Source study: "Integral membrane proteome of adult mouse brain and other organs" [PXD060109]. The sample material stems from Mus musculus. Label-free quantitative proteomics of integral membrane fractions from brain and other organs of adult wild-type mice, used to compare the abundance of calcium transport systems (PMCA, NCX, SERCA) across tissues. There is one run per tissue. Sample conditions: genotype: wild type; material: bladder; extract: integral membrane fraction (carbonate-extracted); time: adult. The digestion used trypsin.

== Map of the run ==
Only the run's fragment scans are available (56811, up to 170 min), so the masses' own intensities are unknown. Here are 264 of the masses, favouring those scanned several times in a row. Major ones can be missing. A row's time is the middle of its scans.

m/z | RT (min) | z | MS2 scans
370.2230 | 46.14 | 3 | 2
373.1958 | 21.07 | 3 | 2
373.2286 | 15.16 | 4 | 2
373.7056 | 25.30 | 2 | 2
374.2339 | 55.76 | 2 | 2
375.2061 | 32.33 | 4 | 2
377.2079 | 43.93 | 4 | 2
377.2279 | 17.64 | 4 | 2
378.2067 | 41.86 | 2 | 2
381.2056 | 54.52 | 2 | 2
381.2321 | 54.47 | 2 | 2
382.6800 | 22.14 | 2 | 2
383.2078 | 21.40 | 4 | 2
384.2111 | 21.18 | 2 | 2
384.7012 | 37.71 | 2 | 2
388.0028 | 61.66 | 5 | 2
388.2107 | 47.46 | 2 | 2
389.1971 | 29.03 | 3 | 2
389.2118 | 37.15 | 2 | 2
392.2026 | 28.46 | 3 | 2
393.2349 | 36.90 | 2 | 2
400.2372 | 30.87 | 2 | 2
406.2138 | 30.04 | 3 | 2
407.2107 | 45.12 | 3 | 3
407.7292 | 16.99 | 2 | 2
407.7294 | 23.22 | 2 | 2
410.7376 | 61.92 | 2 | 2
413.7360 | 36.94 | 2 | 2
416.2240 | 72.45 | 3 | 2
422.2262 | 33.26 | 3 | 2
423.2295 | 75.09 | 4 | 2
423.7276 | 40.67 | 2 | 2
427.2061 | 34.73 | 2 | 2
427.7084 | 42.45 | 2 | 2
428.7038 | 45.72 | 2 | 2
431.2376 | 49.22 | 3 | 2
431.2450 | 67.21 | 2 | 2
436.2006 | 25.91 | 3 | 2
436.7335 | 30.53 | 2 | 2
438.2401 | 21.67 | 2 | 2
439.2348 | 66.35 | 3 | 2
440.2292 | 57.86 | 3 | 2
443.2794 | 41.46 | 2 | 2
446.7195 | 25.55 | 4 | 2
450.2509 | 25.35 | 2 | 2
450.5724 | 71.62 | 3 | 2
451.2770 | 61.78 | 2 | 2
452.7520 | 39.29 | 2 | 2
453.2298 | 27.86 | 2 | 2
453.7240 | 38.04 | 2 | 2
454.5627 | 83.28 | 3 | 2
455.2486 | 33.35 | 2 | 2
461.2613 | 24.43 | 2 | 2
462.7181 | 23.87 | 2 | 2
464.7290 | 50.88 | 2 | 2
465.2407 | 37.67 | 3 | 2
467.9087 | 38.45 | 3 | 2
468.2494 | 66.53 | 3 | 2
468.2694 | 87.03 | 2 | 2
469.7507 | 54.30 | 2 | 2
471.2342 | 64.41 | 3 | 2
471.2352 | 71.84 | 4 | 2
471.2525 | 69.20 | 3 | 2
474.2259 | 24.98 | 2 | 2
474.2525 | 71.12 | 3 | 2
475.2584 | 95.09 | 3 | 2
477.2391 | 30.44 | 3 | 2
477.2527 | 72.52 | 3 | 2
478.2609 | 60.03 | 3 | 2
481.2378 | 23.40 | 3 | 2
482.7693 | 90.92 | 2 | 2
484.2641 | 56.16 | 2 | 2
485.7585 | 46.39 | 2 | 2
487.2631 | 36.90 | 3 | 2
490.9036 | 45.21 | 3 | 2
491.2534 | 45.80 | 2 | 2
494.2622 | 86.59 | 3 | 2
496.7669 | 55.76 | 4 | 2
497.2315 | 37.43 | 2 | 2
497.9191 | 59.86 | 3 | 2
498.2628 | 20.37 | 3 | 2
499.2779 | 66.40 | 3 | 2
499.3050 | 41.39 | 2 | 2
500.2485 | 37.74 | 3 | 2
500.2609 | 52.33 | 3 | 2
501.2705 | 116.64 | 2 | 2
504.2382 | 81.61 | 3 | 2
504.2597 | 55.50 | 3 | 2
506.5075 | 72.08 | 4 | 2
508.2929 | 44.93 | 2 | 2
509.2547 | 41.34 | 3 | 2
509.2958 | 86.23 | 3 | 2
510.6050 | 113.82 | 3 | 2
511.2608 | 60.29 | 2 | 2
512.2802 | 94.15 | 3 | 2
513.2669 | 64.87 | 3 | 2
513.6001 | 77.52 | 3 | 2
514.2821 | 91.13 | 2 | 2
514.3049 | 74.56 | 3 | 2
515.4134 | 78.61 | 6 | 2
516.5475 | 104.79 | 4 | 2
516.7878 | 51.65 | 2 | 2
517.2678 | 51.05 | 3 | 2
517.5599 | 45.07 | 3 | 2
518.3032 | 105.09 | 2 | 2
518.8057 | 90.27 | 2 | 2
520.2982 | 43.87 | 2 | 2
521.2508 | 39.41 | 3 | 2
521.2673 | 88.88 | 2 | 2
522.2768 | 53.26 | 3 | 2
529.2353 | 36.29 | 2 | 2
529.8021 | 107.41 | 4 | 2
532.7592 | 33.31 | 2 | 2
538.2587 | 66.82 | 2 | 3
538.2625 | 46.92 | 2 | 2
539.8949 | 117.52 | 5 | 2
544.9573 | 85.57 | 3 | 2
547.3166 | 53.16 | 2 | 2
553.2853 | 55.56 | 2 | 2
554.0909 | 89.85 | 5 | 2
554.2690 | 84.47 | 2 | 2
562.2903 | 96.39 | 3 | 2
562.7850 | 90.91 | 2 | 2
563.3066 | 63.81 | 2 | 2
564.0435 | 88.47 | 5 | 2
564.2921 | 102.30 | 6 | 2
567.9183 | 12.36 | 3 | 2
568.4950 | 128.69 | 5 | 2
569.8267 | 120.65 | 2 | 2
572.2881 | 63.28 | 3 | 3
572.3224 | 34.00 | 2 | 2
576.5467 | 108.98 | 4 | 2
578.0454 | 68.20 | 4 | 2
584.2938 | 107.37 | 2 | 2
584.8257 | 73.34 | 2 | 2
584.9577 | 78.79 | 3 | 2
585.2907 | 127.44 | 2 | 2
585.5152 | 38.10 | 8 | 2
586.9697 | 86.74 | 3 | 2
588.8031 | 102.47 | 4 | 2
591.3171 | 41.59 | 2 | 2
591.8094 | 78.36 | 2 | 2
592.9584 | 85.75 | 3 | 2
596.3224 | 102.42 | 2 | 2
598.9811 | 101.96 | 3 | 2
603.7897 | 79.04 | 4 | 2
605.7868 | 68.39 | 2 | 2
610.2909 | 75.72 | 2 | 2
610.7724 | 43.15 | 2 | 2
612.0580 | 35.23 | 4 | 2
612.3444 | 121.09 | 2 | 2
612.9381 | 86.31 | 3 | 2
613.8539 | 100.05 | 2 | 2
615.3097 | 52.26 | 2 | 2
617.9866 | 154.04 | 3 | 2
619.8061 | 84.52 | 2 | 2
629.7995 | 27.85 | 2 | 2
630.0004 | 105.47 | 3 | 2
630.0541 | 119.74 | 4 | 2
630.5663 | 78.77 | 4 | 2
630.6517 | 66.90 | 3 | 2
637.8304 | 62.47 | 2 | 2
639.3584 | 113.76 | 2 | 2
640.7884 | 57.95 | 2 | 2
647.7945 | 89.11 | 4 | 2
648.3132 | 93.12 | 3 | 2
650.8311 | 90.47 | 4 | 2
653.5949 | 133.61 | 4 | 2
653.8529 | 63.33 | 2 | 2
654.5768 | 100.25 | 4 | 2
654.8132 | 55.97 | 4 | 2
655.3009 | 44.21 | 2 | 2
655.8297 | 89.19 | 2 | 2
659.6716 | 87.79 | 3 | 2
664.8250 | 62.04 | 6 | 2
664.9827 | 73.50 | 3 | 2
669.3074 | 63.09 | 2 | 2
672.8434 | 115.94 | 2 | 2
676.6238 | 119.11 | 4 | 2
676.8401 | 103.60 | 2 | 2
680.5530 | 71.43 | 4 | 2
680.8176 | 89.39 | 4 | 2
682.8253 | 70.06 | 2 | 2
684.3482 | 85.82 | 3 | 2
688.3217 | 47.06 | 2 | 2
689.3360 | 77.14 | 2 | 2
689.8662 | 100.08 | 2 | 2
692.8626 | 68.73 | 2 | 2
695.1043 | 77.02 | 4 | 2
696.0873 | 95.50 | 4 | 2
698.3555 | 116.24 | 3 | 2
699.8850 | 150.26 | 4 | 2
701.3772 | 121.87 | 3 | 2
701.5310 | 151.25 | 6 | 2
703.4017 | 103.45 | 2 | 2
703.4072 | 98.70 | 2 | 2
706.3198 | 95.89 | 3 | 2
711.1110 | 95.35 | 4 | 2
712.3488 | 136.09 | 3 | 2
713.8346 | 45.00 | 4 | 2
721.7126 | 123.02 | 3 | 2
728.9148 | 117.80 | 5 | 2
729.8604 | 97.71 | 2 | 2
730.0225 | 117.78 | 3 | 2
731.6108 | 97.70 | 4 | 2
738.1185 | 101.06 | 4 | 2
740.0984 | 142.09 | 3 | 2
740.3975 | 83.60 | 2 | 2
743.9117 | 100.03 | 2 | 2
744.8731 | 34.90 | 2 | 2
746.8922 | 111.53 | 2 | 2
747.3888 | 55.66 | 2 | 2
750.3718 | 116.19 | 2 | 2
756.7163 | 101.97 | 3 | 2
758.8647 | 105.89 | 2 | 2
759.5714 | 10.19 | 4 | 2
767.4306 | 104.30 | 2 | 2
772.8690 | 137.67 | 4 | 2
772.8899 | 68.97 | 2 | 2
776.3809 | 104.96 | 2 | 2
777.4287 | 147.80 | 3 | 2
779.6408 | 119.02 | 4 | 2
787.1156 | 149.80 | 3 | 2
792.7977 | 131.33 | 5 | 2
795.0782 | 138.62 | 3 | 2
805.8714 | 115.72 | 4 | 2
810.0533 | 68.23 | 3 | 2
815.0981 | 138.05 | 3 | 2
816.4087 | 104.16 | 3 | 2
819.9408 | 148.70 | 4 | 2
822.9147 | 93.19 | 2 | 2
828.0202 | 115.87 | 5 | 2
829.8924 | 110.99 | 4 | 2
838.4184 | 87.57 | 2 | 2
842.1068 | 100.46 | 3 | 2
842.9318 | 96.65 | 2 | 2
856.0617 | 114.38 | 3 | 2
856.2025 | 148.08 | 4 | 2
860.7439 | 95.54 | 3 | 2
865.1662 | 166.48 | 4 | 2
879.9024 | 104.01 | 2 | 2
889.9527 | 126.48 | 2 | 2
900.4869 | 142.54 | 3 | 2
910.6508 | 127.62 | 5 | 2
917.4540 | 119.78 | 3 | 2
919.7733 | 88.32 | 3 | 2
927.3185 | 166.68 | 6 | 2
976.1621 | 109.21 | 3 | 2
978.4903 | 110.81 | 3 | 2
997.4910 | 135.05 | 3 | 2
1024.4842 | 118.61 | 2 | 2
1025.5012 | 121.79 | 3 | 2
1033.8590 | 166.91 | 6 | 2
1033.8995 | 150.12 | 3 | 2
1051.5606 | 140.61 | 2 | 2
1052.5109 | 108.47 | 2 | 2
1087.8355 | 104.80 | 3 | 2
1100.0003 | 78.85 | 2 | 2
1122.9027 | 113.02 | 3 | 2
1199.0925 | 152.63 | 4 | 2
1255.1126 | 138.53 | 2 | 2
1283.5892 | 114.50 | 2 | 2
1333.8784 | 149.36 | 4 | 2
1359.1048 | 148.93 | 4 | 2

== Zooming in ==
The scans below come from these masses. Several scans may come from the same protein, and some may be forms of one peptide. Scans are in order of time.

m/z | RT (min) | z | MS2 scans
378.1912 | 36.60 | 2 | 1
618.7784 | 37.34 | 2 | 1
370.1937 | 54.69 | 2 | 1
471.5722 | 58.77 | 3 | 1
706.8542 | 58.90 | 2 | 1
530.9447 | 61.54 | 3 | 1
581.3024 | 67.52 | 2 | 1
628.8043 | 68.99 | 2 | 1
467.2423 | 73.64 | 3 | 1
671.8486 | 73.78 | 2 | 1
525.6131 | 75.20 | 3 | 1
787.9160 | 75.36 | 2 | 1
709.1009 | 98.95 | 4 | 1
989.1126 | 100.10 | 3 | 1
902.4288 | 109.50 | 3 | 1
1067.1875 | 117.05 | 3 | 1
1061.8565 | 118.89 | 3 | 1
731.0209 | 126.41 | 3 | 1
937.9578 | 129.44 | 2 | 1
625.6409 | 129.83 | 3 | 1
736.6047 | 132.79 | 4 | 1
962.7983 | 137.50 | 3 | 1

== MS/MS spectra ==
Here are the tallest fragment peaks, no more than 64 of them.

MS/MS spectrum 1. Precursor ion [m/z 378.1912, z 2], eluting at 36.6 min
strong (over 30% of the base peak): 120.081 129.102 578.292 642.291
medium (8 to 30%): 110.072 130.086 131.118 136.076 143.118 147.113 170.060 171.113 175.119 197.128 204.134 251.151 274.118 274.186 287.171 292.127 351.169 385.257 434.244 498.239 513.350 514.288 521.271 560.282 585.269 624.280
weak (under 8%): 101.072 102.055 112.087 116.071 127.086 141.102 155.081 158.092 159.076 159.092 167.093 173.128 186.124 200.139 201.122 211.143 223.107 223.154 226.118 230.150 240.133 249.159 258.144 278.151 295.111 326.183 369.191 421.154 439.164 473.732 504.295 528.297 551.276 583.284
Fragment annotation:
120.081	F immonium
129.102	y1-H2O
130.086	y1-NH3
143.118	a2
147.113	y1
171.113	b2
186.124	y2-H2O
204.134	y2
230.150	a3
240.133	b3-H2O
258.144	b3
274.118	int GSF-H2O
287.171	y3-CH4SO
292.127	int GSF
351.169	y3
439.164	int GSFM(+15.99)
498.239	y4
521.271	y5-CH4SO
578.292	y6-CH4SO
585.269	y5
624.280	y6-H2O
642.291	y6
Top hit: IGSFM(+15.99)GK [99%]

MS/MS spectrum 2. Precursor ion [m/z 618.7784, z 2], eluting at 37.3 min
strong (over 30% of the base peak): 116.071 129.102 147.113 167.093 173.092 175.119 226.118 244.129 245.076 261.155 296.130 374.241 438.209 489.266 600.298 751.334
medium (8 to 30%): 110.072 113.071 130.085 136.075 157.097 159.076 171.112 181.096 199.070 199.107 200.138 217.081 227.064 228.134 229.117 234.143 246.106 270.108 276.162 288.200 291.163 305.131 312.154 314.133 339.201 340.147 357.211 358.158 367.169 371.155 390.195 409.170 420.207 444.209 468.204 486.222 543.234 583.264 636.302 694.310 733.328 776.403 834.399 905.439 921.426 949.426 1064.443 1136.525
Fragment annotation:
110.072	H immonium
116.071	y1
167.093	a1
173.092	y2
226.118	int TAA-H2O
244.129	int TAA
270.108	y3-H2O
296.130	b2
314.133	int PTD
367.169	b3
371.155	y4-H2O
438.209	b4
468.204	y5-H2O
486.222	y5
636.302	b6
733.328	b7-H2O
751.334	b7
949.426	b9
Top hit: H(+57.02)TAAPTDPTDGP [60%]; alternatively (+57.02)-HTAAPTDPTDGP [10%]; alternatively anything else [30%]
The site of the modification is ambiguous.

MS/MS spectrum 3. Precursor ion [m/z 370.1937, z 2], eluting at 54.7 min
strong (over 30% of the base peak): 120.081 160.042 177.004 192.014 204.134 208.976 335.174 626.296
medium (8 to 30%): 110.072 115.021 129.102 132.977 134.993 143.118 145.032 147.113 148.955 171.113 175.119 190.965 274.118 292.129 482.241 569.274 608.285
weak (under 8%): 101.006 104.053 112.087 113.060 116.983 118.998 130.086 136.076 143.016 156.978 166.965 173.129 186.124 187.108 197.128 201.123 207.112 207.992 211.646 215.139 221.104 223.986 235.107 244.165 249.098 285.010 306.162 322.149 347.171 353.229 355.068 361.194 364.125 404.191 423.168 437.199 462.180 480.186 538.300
Relative to scan 1, the neutral mass is about 16.00 Da lighter. Recurring here: that scan's b2, y1 and y2. Shifted by that mass: that scan's y3 to 335.174, y4 to 482.241, y5 to 569.274, y6 to 626.296.
Fragment annotation:
104.053	M immonium
120.081	F immonium
129.102	y1-H2O
130.086	y1-NH3
143.118	a2
147.113	y1
171.113	b2
186.124	y2-H2O
187.108	y2-NH3
204.134	y2
274.118	int GSF-H2O
292.129	int GSF
335.174	y3
423.168	int GSFM
482.241	y4
569.274	y5
608.285	y6-H2O
626.296	y6
Top hit: IGSFMGK [99%]

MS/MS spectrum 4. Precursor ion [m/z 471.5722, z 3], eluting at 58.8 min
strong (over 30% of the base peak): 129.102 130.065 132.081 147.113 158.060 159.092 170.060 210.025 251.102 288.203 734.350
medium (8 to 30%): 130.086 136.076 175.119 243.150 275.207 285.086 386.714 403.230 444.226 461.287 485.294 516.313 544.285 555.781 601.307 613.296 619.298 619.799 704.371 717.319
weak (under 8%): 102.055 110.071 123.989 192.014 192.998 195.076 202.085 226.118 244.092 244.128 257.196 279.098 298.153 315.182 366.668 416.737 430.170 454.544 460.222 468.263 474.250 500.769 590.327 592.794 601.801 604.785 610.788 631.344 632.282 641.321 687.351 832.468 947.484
Fragment annotation:
159.092	W immonium
175.119	y1
195.076	b2-NH3
243.150	y4++
298.153	a3
386.714	y6++
444.226	y7++
468.263	y4-NH3
485.294	y4
500.769	y8++
544.285	y9++
592.794	y10-NH3++
601.307	y10++
610.788	b11-H2O++
619.799	b11++
641.321	y11-NH3++
Top hit: NPNSIDTWPGRR [99%]
Apparently also in the isolation window: WDYDKNEWKK, 3+, precursor 471.23. Ions: y1 147.113, y2 275.207, y3 461.287, y4 590.327, y5 704.371, y6 832.468

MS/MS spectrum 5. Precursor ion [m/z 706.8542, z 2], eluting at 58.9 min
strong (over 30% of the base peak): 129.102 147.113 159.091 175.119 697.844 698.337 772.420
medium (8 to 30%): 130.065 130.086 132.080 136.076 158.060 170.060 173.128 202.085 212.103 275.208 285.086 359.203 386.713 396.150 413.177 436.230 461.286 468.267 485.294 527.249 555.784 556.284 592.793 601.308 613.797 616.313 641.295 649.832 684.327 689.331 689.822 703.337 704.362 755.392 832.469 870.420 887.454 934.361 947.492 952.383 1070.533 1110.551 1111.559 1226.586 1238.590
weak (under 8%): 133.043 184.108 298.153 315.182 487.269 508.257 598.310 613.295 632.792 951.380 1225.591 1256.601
Same neutral mass as scan 4, in a different charge state and at about the same time. Shared peaks include that scan's y1, y4, y6++ and y10++.
Fragment annotation:
159.091	W immonium
175.119	y1
184.108	a2
212.103	b2
298.153	a3
386.713	y6++
396.150	b4-NH3
413.177	b4
468.267	y4-NH3
485.294	y4
508.257	b5-H2O
527.249	int PNSID
592.793	y10-NH3++
601.308	y10++
613.295	a6
641.295	b6
649.832	y11++
697.844	precursor-H2O++
698.337	precursor-NH3++
755.392	y6-NH3
772.420	y6
870.420	y7-NH3
887.454	y7
1070.533	y9-NH3
1238.590	b11
Top hit: NPNSIDTWPGRR [99%]
Apparently also in the isolation window: WDYDKNEWKK, 2+, precursor 706.34. Ions: y1 147.113, y2 275.208, y3 461.286, y6 832.469, y7 947.492, b7 951.380, y8 1110.551, y9 1225.591

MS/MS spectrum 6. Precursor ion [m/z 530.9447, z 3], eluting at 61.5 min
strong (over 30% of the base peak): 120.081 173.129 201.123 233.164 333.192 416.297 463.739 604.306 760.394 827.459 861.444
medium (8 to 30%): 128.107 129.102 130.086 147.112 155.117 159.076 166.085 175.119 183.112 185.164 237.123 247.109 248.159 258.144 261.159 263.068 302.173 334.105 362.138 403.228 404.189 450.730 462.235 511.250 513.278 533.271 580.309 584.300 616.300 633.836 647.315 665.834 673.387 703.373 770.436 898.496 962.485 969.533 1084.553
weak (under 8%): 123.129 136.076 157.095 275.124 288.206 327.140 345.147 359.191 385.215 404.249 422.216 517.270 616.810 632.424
Fragment annotation:
120.081	F immonium
129.102	y1-H2O
130.086	y1-NH3
147.112	y1
233.164	a2
248.159	y2
261.159	b2
334.105	int M(+15.99)DA
359.191	y3-H2O
362.138	int VM(+15.99)D
584.300	y12-CH4SO++
616.300	y12++
633.836	y13-CH4SO++
665.834	y13++
673.387	y6
770.436	y7
827.459	y8
898.496	y9
969.533	y10
1084.553	y11
Top hit: FLVM(+15.99)DAAGPPKAETK [99%]

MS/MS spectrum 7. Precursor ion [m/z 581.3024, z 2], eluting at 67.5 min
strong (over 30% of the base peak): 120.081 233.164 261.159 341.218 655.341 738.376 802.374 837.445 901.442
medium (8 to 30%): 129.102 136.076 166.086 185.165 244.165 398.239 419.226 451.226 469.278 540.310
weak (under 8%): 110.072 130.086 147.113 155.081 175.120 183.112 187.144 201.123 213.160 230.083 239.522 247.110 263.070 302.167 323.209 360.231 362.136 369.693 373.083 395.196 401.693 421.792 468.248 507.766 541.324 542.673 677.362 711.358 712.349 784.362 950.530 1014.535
Relative to scan 6, the neutral mass is about 429.22 Da lighter. Recurring here: scan 6's b2 and y1. Moved by the same mass: scan 6's y6 to 244.165 (y2 here), y7 to 341.218 (y3 here), y8 to 398.239 (y4 here), y9 to 469.278 (y5 here), y10 to 540.310 (y6 here).
Fragment annotation:
120.081	F immonium
129.102	y1-H2O
130.086	y1-NH3
147.113	y1
155.081	int GP
185.165	int LV-CO
213.160	int LV
233.164	a2
244.165	y2
247.110	int VM(+15.99)
261.159	b2
263.070	int M(+15.99)D
323.209	y3-H2O
341.218	y3
360.231	b3
362.136	int VM(+15.99)D
369.693	y8-CH4SO++
398.239	y4
401.693	y8++
419.226	y9-CH4SO++
451.226	y9++
469.278	y5
507.766	y10++
540.310	y6
655.341	y7
738.376	y8-CH4SO
784.362	y8-H2O
802.374	y8
837.445	y9-CH4SO
901.442	y9
950.530	y10-CH4SO
1014.535	y10
Top hit: FLVM(+15.99)DAAGPPK [99%]

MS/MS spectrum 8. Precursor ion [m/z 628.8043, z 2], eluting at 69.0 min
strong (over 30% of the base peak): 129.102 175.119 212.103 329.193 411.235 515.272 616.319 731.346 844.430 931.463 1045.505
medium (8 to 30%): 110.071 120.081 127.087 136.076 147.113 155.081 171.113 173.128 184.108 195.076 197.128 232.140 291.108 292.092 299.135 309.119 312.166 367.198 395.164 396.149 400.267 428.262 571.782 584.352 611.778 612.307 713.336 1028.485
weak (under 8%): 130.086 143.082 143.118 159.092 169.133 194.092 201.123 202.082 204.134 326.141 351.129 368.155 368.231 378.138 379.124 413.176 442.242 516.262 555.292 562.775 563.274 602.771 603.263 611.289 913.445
Relative to scan 5, the neutral mass is about 156.10 Da lighter. Shared peaks include that scan's b2, b4 and y1. Shifted by that mass, divided by the ion's charge: scan 5's y4 to 329.193 (y3 here), y6 to 616.319 (y5 here), y7 to 731.346 (y6 here), y11++ to 571.782 (y10++ here).
Fragment annotation:
127.087	int PG-CO
155.081	int PG
159.092	W immonium
173.128	int SI-CO
175.119	y1
184.108	a2
194.092	b2-H2O
195.076	b2-NH3
201.123	int SI
202.082	int NS
212.103	b2
232.140	y2
299.135	int PNS
309.119	b3-NH3
312.166	y3-NH3
329.193	y3
395.164	b4-H2O
396.149	b4-NH3
413.176	b4
515.272	y4
562.775	y10-H2O++
563.274	y10-NH3++
571.782	y10++
616.319	y5
713.336	y6-H2O
731.346	y6
844.430	y7
913.445	y8-H2O
931.463	y8
1028.485	y9-NH3
1045.505	y9
Top hit: NPNSIDTWPGR [99%]

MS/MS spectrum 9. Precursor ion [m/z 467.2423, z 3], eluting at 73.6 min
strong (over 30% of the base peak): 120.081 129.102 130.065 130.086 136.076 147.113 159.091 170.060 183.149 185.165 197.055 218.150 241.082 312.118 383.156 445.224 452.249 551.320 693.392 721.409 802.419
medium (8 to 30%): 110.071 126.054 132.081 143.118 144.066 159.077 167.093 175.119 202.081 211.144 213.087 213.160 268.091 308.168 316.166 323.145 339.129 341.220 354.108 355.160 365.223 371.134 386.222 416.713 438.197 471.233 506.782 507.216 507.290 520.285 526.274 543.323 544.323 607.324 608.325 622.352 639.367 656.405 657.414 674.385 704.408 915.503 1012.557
Fragment annotation:
110.071	H immonium
129.102	y1-H2O
130.086	y1-NH3
136.076	Y immonium
147.113	y1
159.091	W immonium
371.134	b3-NH3
471.233	int YLH(+57.02)
506.782	y8++
526.274	y4
607.324	y10++
802.419	y6
915.503	y7
1012.557	y8
Top hit: WSNPIYLH(+57.02)QGK [70%]; alternatively anything else [30%]

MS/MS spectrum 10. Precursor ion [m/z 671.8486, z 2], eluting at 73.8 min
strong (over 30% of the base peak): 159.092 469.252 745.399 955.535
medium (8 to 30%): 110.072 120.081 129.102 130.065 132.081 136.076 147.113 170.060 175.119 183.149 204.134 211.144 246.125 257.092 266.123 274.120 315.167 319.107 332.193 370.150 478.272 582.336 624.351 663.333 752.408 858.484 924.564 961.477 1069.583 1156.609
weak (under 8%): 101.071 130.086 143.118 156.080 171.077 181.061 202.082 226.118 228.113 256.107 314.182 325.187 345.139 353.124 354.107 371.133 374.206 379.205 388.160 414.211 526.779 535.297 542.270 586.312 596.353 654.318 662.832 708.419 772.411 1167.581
Fragment annotation:
101.071	Q immonium
110.072	H immonium
129.102	y1-H2O
130.086	y1-NH3
136.076	Y immonium
147.113	y1
159.092	W immonium
183.149	int PI-CO
202.082	int SN
204.134	y2
211.144	int PI
246.125	a2
256.107	b2-H2O
266.123	int HQ
274.120	b2
314.182	y3-H2O
315.167	y3-NH3
325.187	int NPI
332.193	y3
370.150	b3-H2O
371.133	b3-NH3
374.206	int PIY
388.160	b3
414.211	int YLH
469.252	y4
478.272	y8++
526.779	y9-NH3++
535.297	y9++
542.270	int YLHQ
582.336	y5
624.351	int PIYLH
663.333	precursor-NH3++
745.399	y6
752.408	int PIYLHQ
858.484	y7
955.535	y8
1069.583	y9
1156.609	y10
Top hit: WSNPIYLHQGK [99%]

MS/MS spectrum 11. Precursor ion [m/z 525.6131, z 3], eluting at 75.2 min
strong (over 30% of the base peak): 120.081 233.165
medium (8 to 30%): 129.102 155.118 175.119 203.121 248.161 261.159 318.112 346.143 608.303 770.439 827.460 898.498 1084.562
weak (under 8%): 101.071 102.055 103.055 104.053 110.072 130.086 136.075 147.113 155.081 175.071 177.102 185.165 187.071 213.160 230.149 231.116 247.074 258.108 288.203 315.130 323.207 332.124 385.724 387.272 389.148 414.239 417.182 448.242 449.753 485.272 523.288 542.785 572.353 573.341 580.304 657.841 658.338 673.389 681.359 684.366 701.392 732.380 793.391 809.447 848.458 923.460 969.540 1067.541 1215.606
Against scan 6, this peptide measures about 15.99 Da lighter. Recurring here: scan 6's y1, y2, y6, y7, y8, y9, y10 and y11. Moved by the same mass, divided by the ion's charge: that scan's y12++ to 608.303, y13++ to 657.841.
Fragment annotation:
102.055	E immonium
104.053	M immonium
120.081	F immonium
129.102	y1-H2O
130.086	y1-NH3
147.113	y1
155.081	int GP
185.165	int LV-CO
187.071	int DA
203.121	int VM-CO
213.160	int LV
230.149	y2-H2O
231.116	int VM
233.165	a2
247.074	int MD
248.161	y2
258.108	int DAA
261.159	b2
315.130	int DAAG
318.112	int MDA
323.207	int PPK
346.143	int VMD
385.724	y7++
389.148	int MDAA
414.239	y8++
417.182	int VMDA
448.242	y4
449.753	y9++
485.272	y10++
523.288	int PPKAE
542.785	y11++
608.303	y12++
657.841	y13++
658.338	y13++ iso1
673.389	y6
770.439	y7
809.447	y8-H2O
827.460	y8
898.498	y9
969.540	y10
1067.541	y11-NH3
1084.562	y11
1215.606	y12
Top hit: FLVMDAAGPPKAETK [99%]

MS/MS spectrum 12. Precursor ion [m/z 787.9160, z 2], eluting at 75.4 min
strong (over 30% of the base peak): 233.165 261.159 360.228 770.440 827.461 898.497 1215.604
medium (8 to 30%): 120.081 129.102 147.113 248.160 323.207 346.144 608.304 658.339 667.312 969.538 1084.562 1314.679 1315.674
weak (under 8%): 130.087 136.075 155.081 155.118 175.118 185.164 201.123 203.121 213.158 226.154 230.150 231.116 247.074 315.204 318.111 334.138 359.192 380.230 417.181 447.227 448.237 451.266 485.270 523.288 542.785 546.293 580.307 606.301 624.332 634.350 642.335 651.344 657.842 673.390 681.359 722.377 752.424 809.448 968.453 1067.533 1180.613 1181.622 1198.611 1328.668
The same neutral mass as scan 11, at another charge and at about the same time. Recurring here: that scan's y9, y10, y10++, y11, y11++, y12, y12++ and y13++.
Fragment annotation:
120.081	F immonium
129.102	y1-H2O
130.087	y1-NH3
147.113	y1
155.081	int GP
185.164	int LV-CO
203.121	int VM-CO
213.158	int LV
226.154	int PK
230.150	y2-H2O
231.116	int VM
233.165	a2
247.074	int MD
248.160	y2
261.159	b2
318.111	int MDA
323.207	int PPK
346.144	int VMD
359.192	y3-H2O
360.228	b3
380.230	int GPPK
417.181	int VMDA
448.237	y4
485.270	y10++
523.288	int PPKAE
542.785	y11++
606.301	b5
608.304	y12++
624.332	int PPKAET
657.842	y13++
673.390	y6
752.424	y7-H2O
770.440	y7
809.448	y8-H2O
827.461	y8
898.497	y9
969.538	y10
1067.533	y11-NH3
1084.562	y11
1180.613	b12-H2O
1215.604	y12
1314.679	y13
1315.674	y13 iso1
Top hit: FLVMDAAGPPKAETK [99%]

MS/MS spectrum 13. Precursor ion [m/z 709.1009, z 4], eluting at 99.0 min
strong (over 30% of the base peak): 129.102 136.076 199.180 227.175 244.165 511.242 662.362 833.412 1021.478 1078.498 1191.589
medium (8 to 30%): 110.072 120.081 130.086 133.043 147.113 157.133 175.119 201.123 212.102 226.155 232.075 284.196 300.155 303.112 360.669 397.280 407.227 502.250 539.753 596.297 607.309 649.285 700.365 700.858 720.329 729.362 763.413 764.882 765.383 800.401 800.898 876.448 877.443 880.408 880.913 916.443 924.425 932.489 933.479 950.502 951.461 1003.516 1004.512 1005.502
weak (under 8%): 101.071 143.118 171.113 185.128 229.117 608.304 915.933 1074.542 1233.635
Fragment annotation:
101.071	Q immonium
110.072	H immonium
129.102	y1-H2O
130.086	y1-NH3
133.043	C(cam) immonium
136.076	Y immonium
147.113	y1
226.155	y2-H2O
244.165	y2
284.196	int ALV
300.155	int VEA
303.112	int AAC(+57.02)
360.669	b7++
407.227	y3
607.309	y5
608.304	y11++
649.285	b6
700.858	y13++
720.329	b7
729.362	y14++
764.882	y15++
765.383	y15++ iso1
800.401	y16++
800.898	y16++ iso1
833.412	b8
880.408	y17++
880.913	y17++ iso1
915.933	y18++
916.443	y18++ iso1
932.489	b9
933.479	y8-NH3
950.502	y8
951.461	y19++
1003.516	b10
1004.512	y9-NH3
Top hit: KDGGQYALVAAC(+57.02)AAGGQGHAMIVEAYPK [99%]

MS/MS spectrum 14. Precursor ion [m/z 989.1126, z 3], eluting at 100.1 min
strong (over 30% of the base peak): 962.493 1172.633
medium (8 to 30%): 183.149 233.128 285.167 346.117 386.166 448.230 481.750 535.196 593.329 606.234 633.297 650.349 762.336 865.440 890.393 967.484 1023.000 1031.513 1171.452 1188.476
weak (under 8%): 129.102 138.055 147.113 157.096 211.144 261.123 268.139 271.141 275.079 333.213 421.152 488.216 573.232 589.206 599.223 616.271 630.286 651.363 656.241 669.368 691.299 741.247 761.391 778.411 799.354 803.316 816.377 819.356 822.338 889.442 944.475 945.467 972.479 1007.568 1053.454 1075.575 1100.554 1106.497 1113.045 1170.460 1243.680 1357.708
Fragment annotation:
129.102	a2
147.113	y1
157.096	b2
183.149	int PL-CO
211.144	int PL
233.128	int PY-CO
261.123	int PY
271.141	b3
275.079	int C(+57.02)N
285.167	int QR
333.213	y3
346.117	int C(+57.02)NA
386.166	b4
421.152	int PYC(+57.02)
448.230	int YQR
481.750	y9++
535.196	int PYC(+57.02)N
573.232	b6-NH3
593.329	y5
599.223	int C(+47.98)YQR
606.234	int PYC(+57.02)NA
630.286	int PSQGPY
650.349	y6
741.247	b7
761.391	y7-NH3
778.411	y7
865.440	y8
889.442	y16++
944.475	y9-H2O
945.467	y9-NH3
962.493	y9
967.484	y17++
1023.000	y18-NH3++
1031.513	y18++
1075.575	y10
1113.045	y19++
1170.460	b10-H2O
1171.452	b10-NH3
1172.633	y11
1188.476	b10
1243.680	y12
1357.708	y13
Top hit: VGNDFGC(+47.98)YQRPYC(+57.02)NAPLPSQGPYSVK [85%]; alternatively anything else [15%]

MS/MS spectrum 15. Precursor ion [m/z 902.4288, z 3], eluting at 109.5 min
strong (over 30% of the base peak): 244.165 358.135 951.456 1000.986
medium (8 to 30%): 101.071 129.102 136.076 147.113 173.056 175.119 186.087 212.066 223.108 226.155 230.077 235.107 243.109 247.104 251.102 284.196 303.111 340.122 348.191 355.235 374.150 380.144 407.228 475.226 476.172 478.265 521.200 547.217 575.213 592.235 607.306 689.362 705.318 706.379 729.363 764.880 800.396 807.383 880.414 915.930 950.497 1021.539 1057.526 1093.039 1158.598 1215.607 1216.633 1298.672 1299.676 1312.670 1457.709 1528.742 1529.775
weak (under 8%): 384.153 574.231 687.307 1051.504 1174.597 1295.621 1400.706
Against scan 13, the neutral mass is about 128.11 Da lighter. Shared peaks include scan 13's y5, y8, y14++, y15++, y16++, y17++, y18++ and y19++. Shifted by that mass: scan 13's b8 to 705.318 (b7 here).
Fragment annotation:
101.071	Q immonium
129.102	y1-H2O
136.076	Y immonium
147.113	y1
173.056	b2
186.087	int GQ
212.066	b3-H2O
226.155	y2-H2O
230.077	b3
235.107	int YA
243.109	int GGQ
244.165	y2
284.196	int ALV
303.111	int AAC(+57.02)
340.122	b4-H2O
348.191	int YAL
355.235	int ALVA
358.135	b4
374.150	int AAC(+57.02)A
407.228	y3
478.265	y4
521.200	b5
574.231	b6-H2O
575.213	b6-NH3
592.235	b6
607.306	y5
687.307	b7-H2O
705.318	b7
706.379	y6
729.363	y14++
764.880	y15++
800.396	y16++
880.414	y17++
915.930	y18++
950.497	y8
951.456	y19++
1000.986	y20++
1021.539	y9
1057.526	y21++
1093.039	y22++
1158.598	y10
1215.607	y11
1295.621	y26++
1400.706	y13
1457.709	y14
1528.742	y15
Top hit: DGGQYALVAAC(+57.02)AAGGQGHAMIVEAYPK [99%]

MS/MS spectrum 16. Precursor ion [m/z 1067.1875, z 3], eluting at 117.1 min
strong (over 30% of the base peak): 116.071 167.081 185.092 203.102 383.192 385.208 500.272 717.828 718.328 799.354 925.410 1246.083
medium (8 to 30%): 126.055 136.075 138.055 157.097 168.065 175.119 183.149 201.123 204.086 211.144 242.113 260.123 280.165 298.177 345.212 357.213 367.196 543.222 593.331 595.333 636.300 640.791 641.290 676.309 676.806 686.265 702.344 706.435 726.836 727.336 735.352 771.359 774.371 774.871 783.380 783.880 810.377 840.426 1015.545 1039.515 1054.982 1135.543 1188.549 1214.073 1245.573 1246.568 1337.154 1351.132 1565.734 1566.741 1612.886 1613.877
Fragment annotation:
116.071	y1
136.075	Y immonium
185.092	y2-H2O
203.102	y2
298.177	y3-H2O
357.213	int AATL
383.192	int PGLD
385.208	y4-H2O
500.272	y5
543.222	int PVGC(+57.02)E
593.331	int PGLDPL
640.791	b11++
641.290	b11++ iso1
676.309	b12++
676.806	b12++ iso1
686.265	b5
717.828	b13-H2O++
718.328	b13-H2O++ iso1
726.836	b13++
727.336	b13++ iso1
771.359	a6
774.371	b14-H2O++
774.871	b14-H2O++ iso1
783.380	b14++
783.880	b14++ iso1
799.354	b6
1245.573	b23++
1246.083	b23++ iso1
1565.734	b14
1566.741	b14 iso1
Top hit: YM(+15.99)THHIPPSEAATLPVGC(+57.02)EPGLDPLPSLSP [90%]

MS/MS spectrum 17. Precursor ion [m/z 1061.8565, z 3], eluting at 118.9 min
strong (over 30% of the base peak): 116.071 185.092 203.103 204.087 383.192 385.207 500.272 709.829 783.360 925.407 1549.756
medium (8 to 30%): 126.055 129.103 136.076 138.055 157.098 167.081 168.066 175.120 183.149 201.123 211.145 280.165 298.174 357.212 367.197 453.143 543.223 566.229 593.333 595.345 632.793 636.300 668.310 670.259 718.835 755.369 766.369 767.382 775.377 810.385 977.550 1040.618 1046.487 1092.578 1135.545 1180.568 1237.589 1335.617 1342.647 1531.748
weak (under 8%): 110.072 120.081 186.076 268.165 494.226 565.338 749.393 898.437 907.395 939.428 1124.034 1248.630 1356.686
Relative to scan 16, the neutral mass is about 15.99 Da lighter. Recurring here: scan 16's y1, y2 and y5. Shifted by that mass, divided by the ion's charge: scan 16's b6 to 783.360, b11++ to 632.793, b12++ to 668.310, b13++ to 718.835, b14 to 1549.756.
Fragment annotation:
110.072	H immonium
116.071	y1
129.103	int VG-CO
136.076	Y immonium
157.098	int VG
183.149	int IP-CO
185.092	y2-H2O
201.123	int SL
203.103	y2
211.145	int IP
268.165	int PGL
298.174	y3-H2O
357.212	int AATL
383.192	int PGLD
385.207	y4-H2O
500.272	y5
543.223	int PVGC(+57.02)E
593.333	int PGLDPL
595.345	y6-H2O
632.793	b11++
668.310	b12++
709.829	b13-H2O++
718.835	b13++
755.369	a6
766.369	b14-H2O++
775.377	b14++
783.360	b6
1046.487	b19++
1237.589	b23++
1335.617	b12
1342.647	b25++
1531.748	b14-H2O
1549.756	b14
Top hit: YMTHHIPPSEAATLPVGC(+57.02)EPGLDPLPSLSP [90%]

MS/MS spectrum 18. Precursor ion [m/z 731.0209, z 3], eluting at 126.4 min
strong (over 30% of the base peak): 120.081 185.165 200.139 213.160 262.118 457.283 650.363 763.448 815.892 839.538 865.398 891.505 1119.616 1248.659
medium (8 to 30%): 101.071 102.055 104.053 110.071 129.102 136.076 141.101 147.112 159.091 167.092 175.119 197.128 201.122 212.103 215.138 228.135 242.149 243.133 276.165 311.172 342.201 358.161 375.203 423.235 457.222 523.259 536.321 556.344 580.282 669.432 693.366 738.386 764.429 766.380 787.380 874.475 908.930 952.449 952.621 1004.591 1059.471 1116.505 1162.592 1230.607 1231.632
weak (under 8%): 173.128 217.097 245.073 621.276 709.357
Fragment annotation:
110.071	H immonium
120.081	F immonium
159.091	W immonium
175.119	y1
262.118	b2
375.203	b3
621.276	y6
787.380	y15++
815.892	y16++
865.398	y8
908.930	y17++
1059.471	y9
1116.505	y10
Top hit: FNIWGGSLSLGH(+57.02)PFGATGC(+57.02)R [40%]; alternatively anything else [60%]

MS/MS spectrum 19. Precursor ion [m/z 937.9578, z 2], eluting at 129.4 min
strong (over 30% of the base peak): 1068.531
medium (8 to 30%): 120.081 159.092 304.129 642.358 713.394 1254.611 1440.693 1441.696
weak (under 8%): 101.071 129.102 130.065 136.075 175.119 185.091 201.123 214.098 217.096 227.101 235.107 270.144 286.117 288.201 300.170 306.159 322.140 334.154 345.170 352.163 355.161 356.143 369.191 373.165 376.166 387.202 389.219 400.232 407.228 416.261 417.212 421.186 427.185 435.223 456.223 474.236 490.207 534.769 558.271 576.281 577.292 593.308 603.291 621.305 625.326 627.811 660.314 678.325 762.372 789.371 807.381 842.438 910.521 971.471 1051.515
Fragment annotation:
101.071	Q immonium
120.081	F immonium
159.092	W immonium
175.119	y1
201.123	int SL
217.096	b2-H2O
227.101	int PE
235.107	b2
288.201	y2
300.170	int LW
304.129	b3-H2O
322.140	b3
345.170	int WW-CO
355.161	int PEQ
356.143	int PEE
369.191	int SLW-H2O
373.165	int WW
387.202	int SLW
407.228	a4
416.261	y3
417.212	b4-H2O
427.185	int PEEA
435.223	b4
474.236	int SSLW
534.769	y9++
593.308	a5
603.291	b5-H2O
621.305	b5
625.326	y5-NH3
627.811	y10++
642.358	y5
713.394	y6
789.371	b6-H2O
807.381	b6
842.438	y7
971.471	y8
1051.515	y9-NH3
1068.531	y9
1254.611	y10
1440.693	y11
1441.696	y11 iso1
Top hit: FSSLWWPEEAPEQLR [99%]

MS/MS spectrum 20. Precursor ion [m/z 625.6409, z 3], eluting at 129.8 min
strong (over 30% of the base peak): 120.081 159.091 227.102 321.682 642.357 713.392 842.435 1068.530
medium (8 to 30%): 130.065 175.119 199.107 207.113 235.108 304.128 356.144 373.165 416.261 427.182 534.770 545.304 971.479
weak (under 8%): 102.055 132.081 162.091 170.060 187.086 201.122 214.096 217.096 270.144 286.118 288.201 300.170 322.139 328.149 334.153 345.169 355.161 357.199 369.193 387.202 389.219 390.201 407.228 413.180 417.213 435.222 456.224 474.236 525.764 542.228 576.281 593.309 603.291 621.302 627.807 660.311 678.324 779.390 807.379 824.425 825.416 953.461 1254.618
The same neutral mass as scan 19, at another charge and at about the same time. The peaks in common include that scan's y5, y6, y7, y8, y9, y9++, y10 and y10++.
Fragment annotation:
102.055	E immonium
120.081	F immonium
159.091	W immonium
175.119	y1
199.107	int PE-CO
201.122	int SL
207.113	a2
217.096	b2-H2O
227.102	int PE
235.108	b2
288.201	y2
300.170	int LW
304.128	b3-H2O
321.682	y5++
322.139	b3
345.169	int WW-CO
355.161	int PEQ
356.144	int PEE
357.199	y6++
369.193	int SLW-H2O
373.165	int WW
387.202	int SLW
407.228	a4
413.180	int WPE
416.261	y3
417.213	b4-H2O
427.182	int PEEA
435.222	b4
474.236	int SSLW
525.764	y9-H2O++
534.770	y9++
545.304	y4
593.309	a5
603.291	b5-H2O
621.302	b5
627.807	y10++
642.357	y5
713.392	y6
779.390	a6
807.379	b6
824.425	y7-H2O
825.416	y7-NH3
842.435	y7
953.461	y8-H2O
971.479	y8
1068.530	y9
1254.618	y10
Top hit: FSSLWWPEEAPEQLR [99%]

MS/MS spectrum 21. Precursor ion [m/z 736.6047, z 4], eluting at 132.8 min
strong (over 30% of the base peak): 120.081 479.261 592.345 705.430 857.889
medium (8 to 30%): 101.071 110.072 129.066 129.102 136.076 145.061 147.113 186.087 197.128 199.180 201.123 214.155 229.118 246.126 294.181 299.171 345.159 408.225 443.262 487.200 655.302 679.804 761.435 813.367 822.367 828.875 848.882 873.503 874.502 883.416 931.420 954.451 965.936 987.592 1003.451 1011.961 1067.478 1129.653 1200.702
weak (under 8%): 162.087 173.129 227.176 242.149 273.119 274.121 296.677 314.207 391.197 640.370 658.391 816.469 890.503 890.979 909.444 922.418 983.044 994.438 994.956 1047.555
Fragment annotation:
101.071	a1
110.072	H immonium
120.081	F immonium
129.066	b1
129.102	y1-H2O
145.061	int SG
147.113	y1
186.087	b2
199.180	int IL-CO
201.123	int DI-CO
214.155	int QI-CO
227.176	int IL
229.118	int DI
242.149	int QI
273.119	int SGQ
294.181	y2
296.677	y5++
299.171	b3
391.197	y3-NH3
408.225	y3
479.261	y4
592.345	y5
705.430	y6
816.469	y7-NH3
890.503	y8
Top hit: (+57.02)-AGLTMNDIDAFEFHEAFSGQILANFK [25%]; alternatively AGLTMNDIDAFEFH(+57.02)EAFSGQILANFK [5%]; alternatively anything else [70%]
The site of the modification is ambiguous.

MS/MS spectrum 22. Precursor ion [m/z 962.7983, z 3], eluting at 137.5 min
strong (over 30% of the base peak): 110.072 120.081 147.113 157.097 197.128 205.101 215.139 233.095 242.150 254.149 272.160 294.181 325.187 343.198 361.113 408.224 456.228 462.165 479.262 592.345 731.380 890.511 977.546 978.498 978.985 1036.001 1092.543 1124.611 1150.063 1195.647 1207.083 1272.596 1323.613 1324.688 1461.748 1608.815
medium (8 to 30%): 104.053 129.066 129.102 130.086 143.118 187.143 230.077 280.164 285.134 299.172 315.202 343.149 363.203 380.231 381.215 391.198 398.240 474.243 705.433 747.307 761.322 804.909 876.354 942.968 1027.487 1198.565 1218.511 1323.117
Fragment annotation:
104.053	M immonium
110.072	H immonium
120.081	F immonium
129.066	b2
129.102	y1-H2O
130.086	y1-NH3
147.113	y1
187.143	int LT-CO
197.128	int LT-H2O
205.101	int TM-CO
215.139	int LT
230.077	int ND
233.095	int TM
242.150	b3
254.149	int GLT-H2O
272.160	int GLT
285.134	int FH
294.181	y2
299.172	int GQI
315.202	a4
325.187	b4-H2O
343.198	b4
391.198	y3-NH3
408.224	y3
456.228	b5-H2O
462.165	int TMND
474.243	b5
479.262	y4
592.345	y5
705.433	y6
731.380	y13++
804.909	y14++
890.511	y8
942.968	y16++
977.546	y9
1027.487	y18-NH3++
1036.001	y18++
1092.543	y19++
1124.611	y10
1150.063	y20++
1195.647	y11
1198.565	y21-NH3++
1207.083	y21++
1272.596	y22++
1323.117	y23++
1323.613	y23++ iso1
1324.688	y12
1461.748	y13
1608.815	y14
Top hit: AGLTMNDIDAFEFHEAFSGQILANFK [99%]

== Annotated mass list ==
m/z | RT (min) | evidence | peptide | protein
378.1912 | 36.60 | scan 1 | IGSFM(+15.99)GK | Upk3b
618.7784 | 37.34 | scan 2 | H(+57.02)TAAPTDPTDGP (uncertain) | Plp2, if the peptide is right
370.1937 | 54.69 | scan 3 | IGSFMGK | Upk3b
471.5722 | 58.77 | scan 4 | NPNSIDTWPGRR | Upk3b
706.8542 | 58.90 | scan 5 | NPNSIDTWPGRR | Upk3b
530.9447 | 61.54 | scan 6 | FLVM(+15.99)DAAGPPKAETK | Upk3b
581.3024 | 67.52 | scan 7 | FLVM(+15.99)DAAGPPK | Upk3b
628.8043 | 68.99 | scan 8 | NPNSIDTWPGR | Upk3b
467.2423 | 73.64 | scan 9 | WSNPIYLH(+57.02)QGK (uncertain) | Upk3b, if the peptide is right
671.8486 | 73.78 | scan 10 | WSNPIYLHQGK | Upk3b
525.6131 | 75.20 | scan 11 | FLVMDAAGPPKAETK | Upk3b
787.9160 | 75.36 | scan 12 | FLVMDAAGPPKAETK | Upk3b
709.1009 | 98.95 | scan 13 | KDGGQYALVAAC(+57.02)AAGGQGHAMIVEAYPK | Hadhb
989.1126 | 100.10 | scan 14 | VGNDFGC(+47.98)YQRPYC(+57.02)NAPLPSQGPYSVK | Upk3b
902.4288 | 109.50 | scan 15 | DGGQYALVAAC(+57.02)AAGGQGHAMIVEAYPK | Hadhb
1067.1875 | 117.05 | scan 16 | YM(+15.99)THHIPPSEAATLPVGC(+57.02)EPGLDPLPSLSP | Upk3b
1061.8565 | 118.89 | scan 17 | YMTHHIPPSEAATLPVGC(+57.02)EPGLDPLPSLSP | Upk3b
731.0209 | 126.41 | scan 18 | FNIWGGSLSLGH(+57.02)PFGATGC(+57.02)R (only a guess) | Hadhb, if the peptide is right
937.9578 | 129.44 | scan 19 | FSSLWWPEEAPEQLR | Upk3b
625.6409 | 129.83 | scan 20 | FSSLWWPEEAPEQLR | Upk3b
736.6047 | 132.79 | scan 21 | (+57.02)-AGLTMNDIDAFEFHEAFSGQILANFK (only a guess) | Hadhb, if the peptide is right
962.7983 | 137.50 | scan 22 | AGLTMNDIDAFEFHEAFSGQILANFK | Hadhb

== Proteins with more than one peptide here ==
- Scans 1, 3, 4, 5, 6, 7, 8, 10, 11, 12, 14, 16, 17, 19 and 20: 9 peptides of Uroplakin-3b (Upk3b, Q80YF6). These scans cover residues 130-193, 223-244 and 246-275 of its 275 residues. Scan 9 may belong here too.
- Scans 13, 15 and 22: 3 peptides of Trifunctional enzyme subunit beta, mitochondrial (Hadhb, Q99JY0). These scans cover residues 367-392 and 448-475 of its 475 residues. Scans 18 and 21 may belong here too.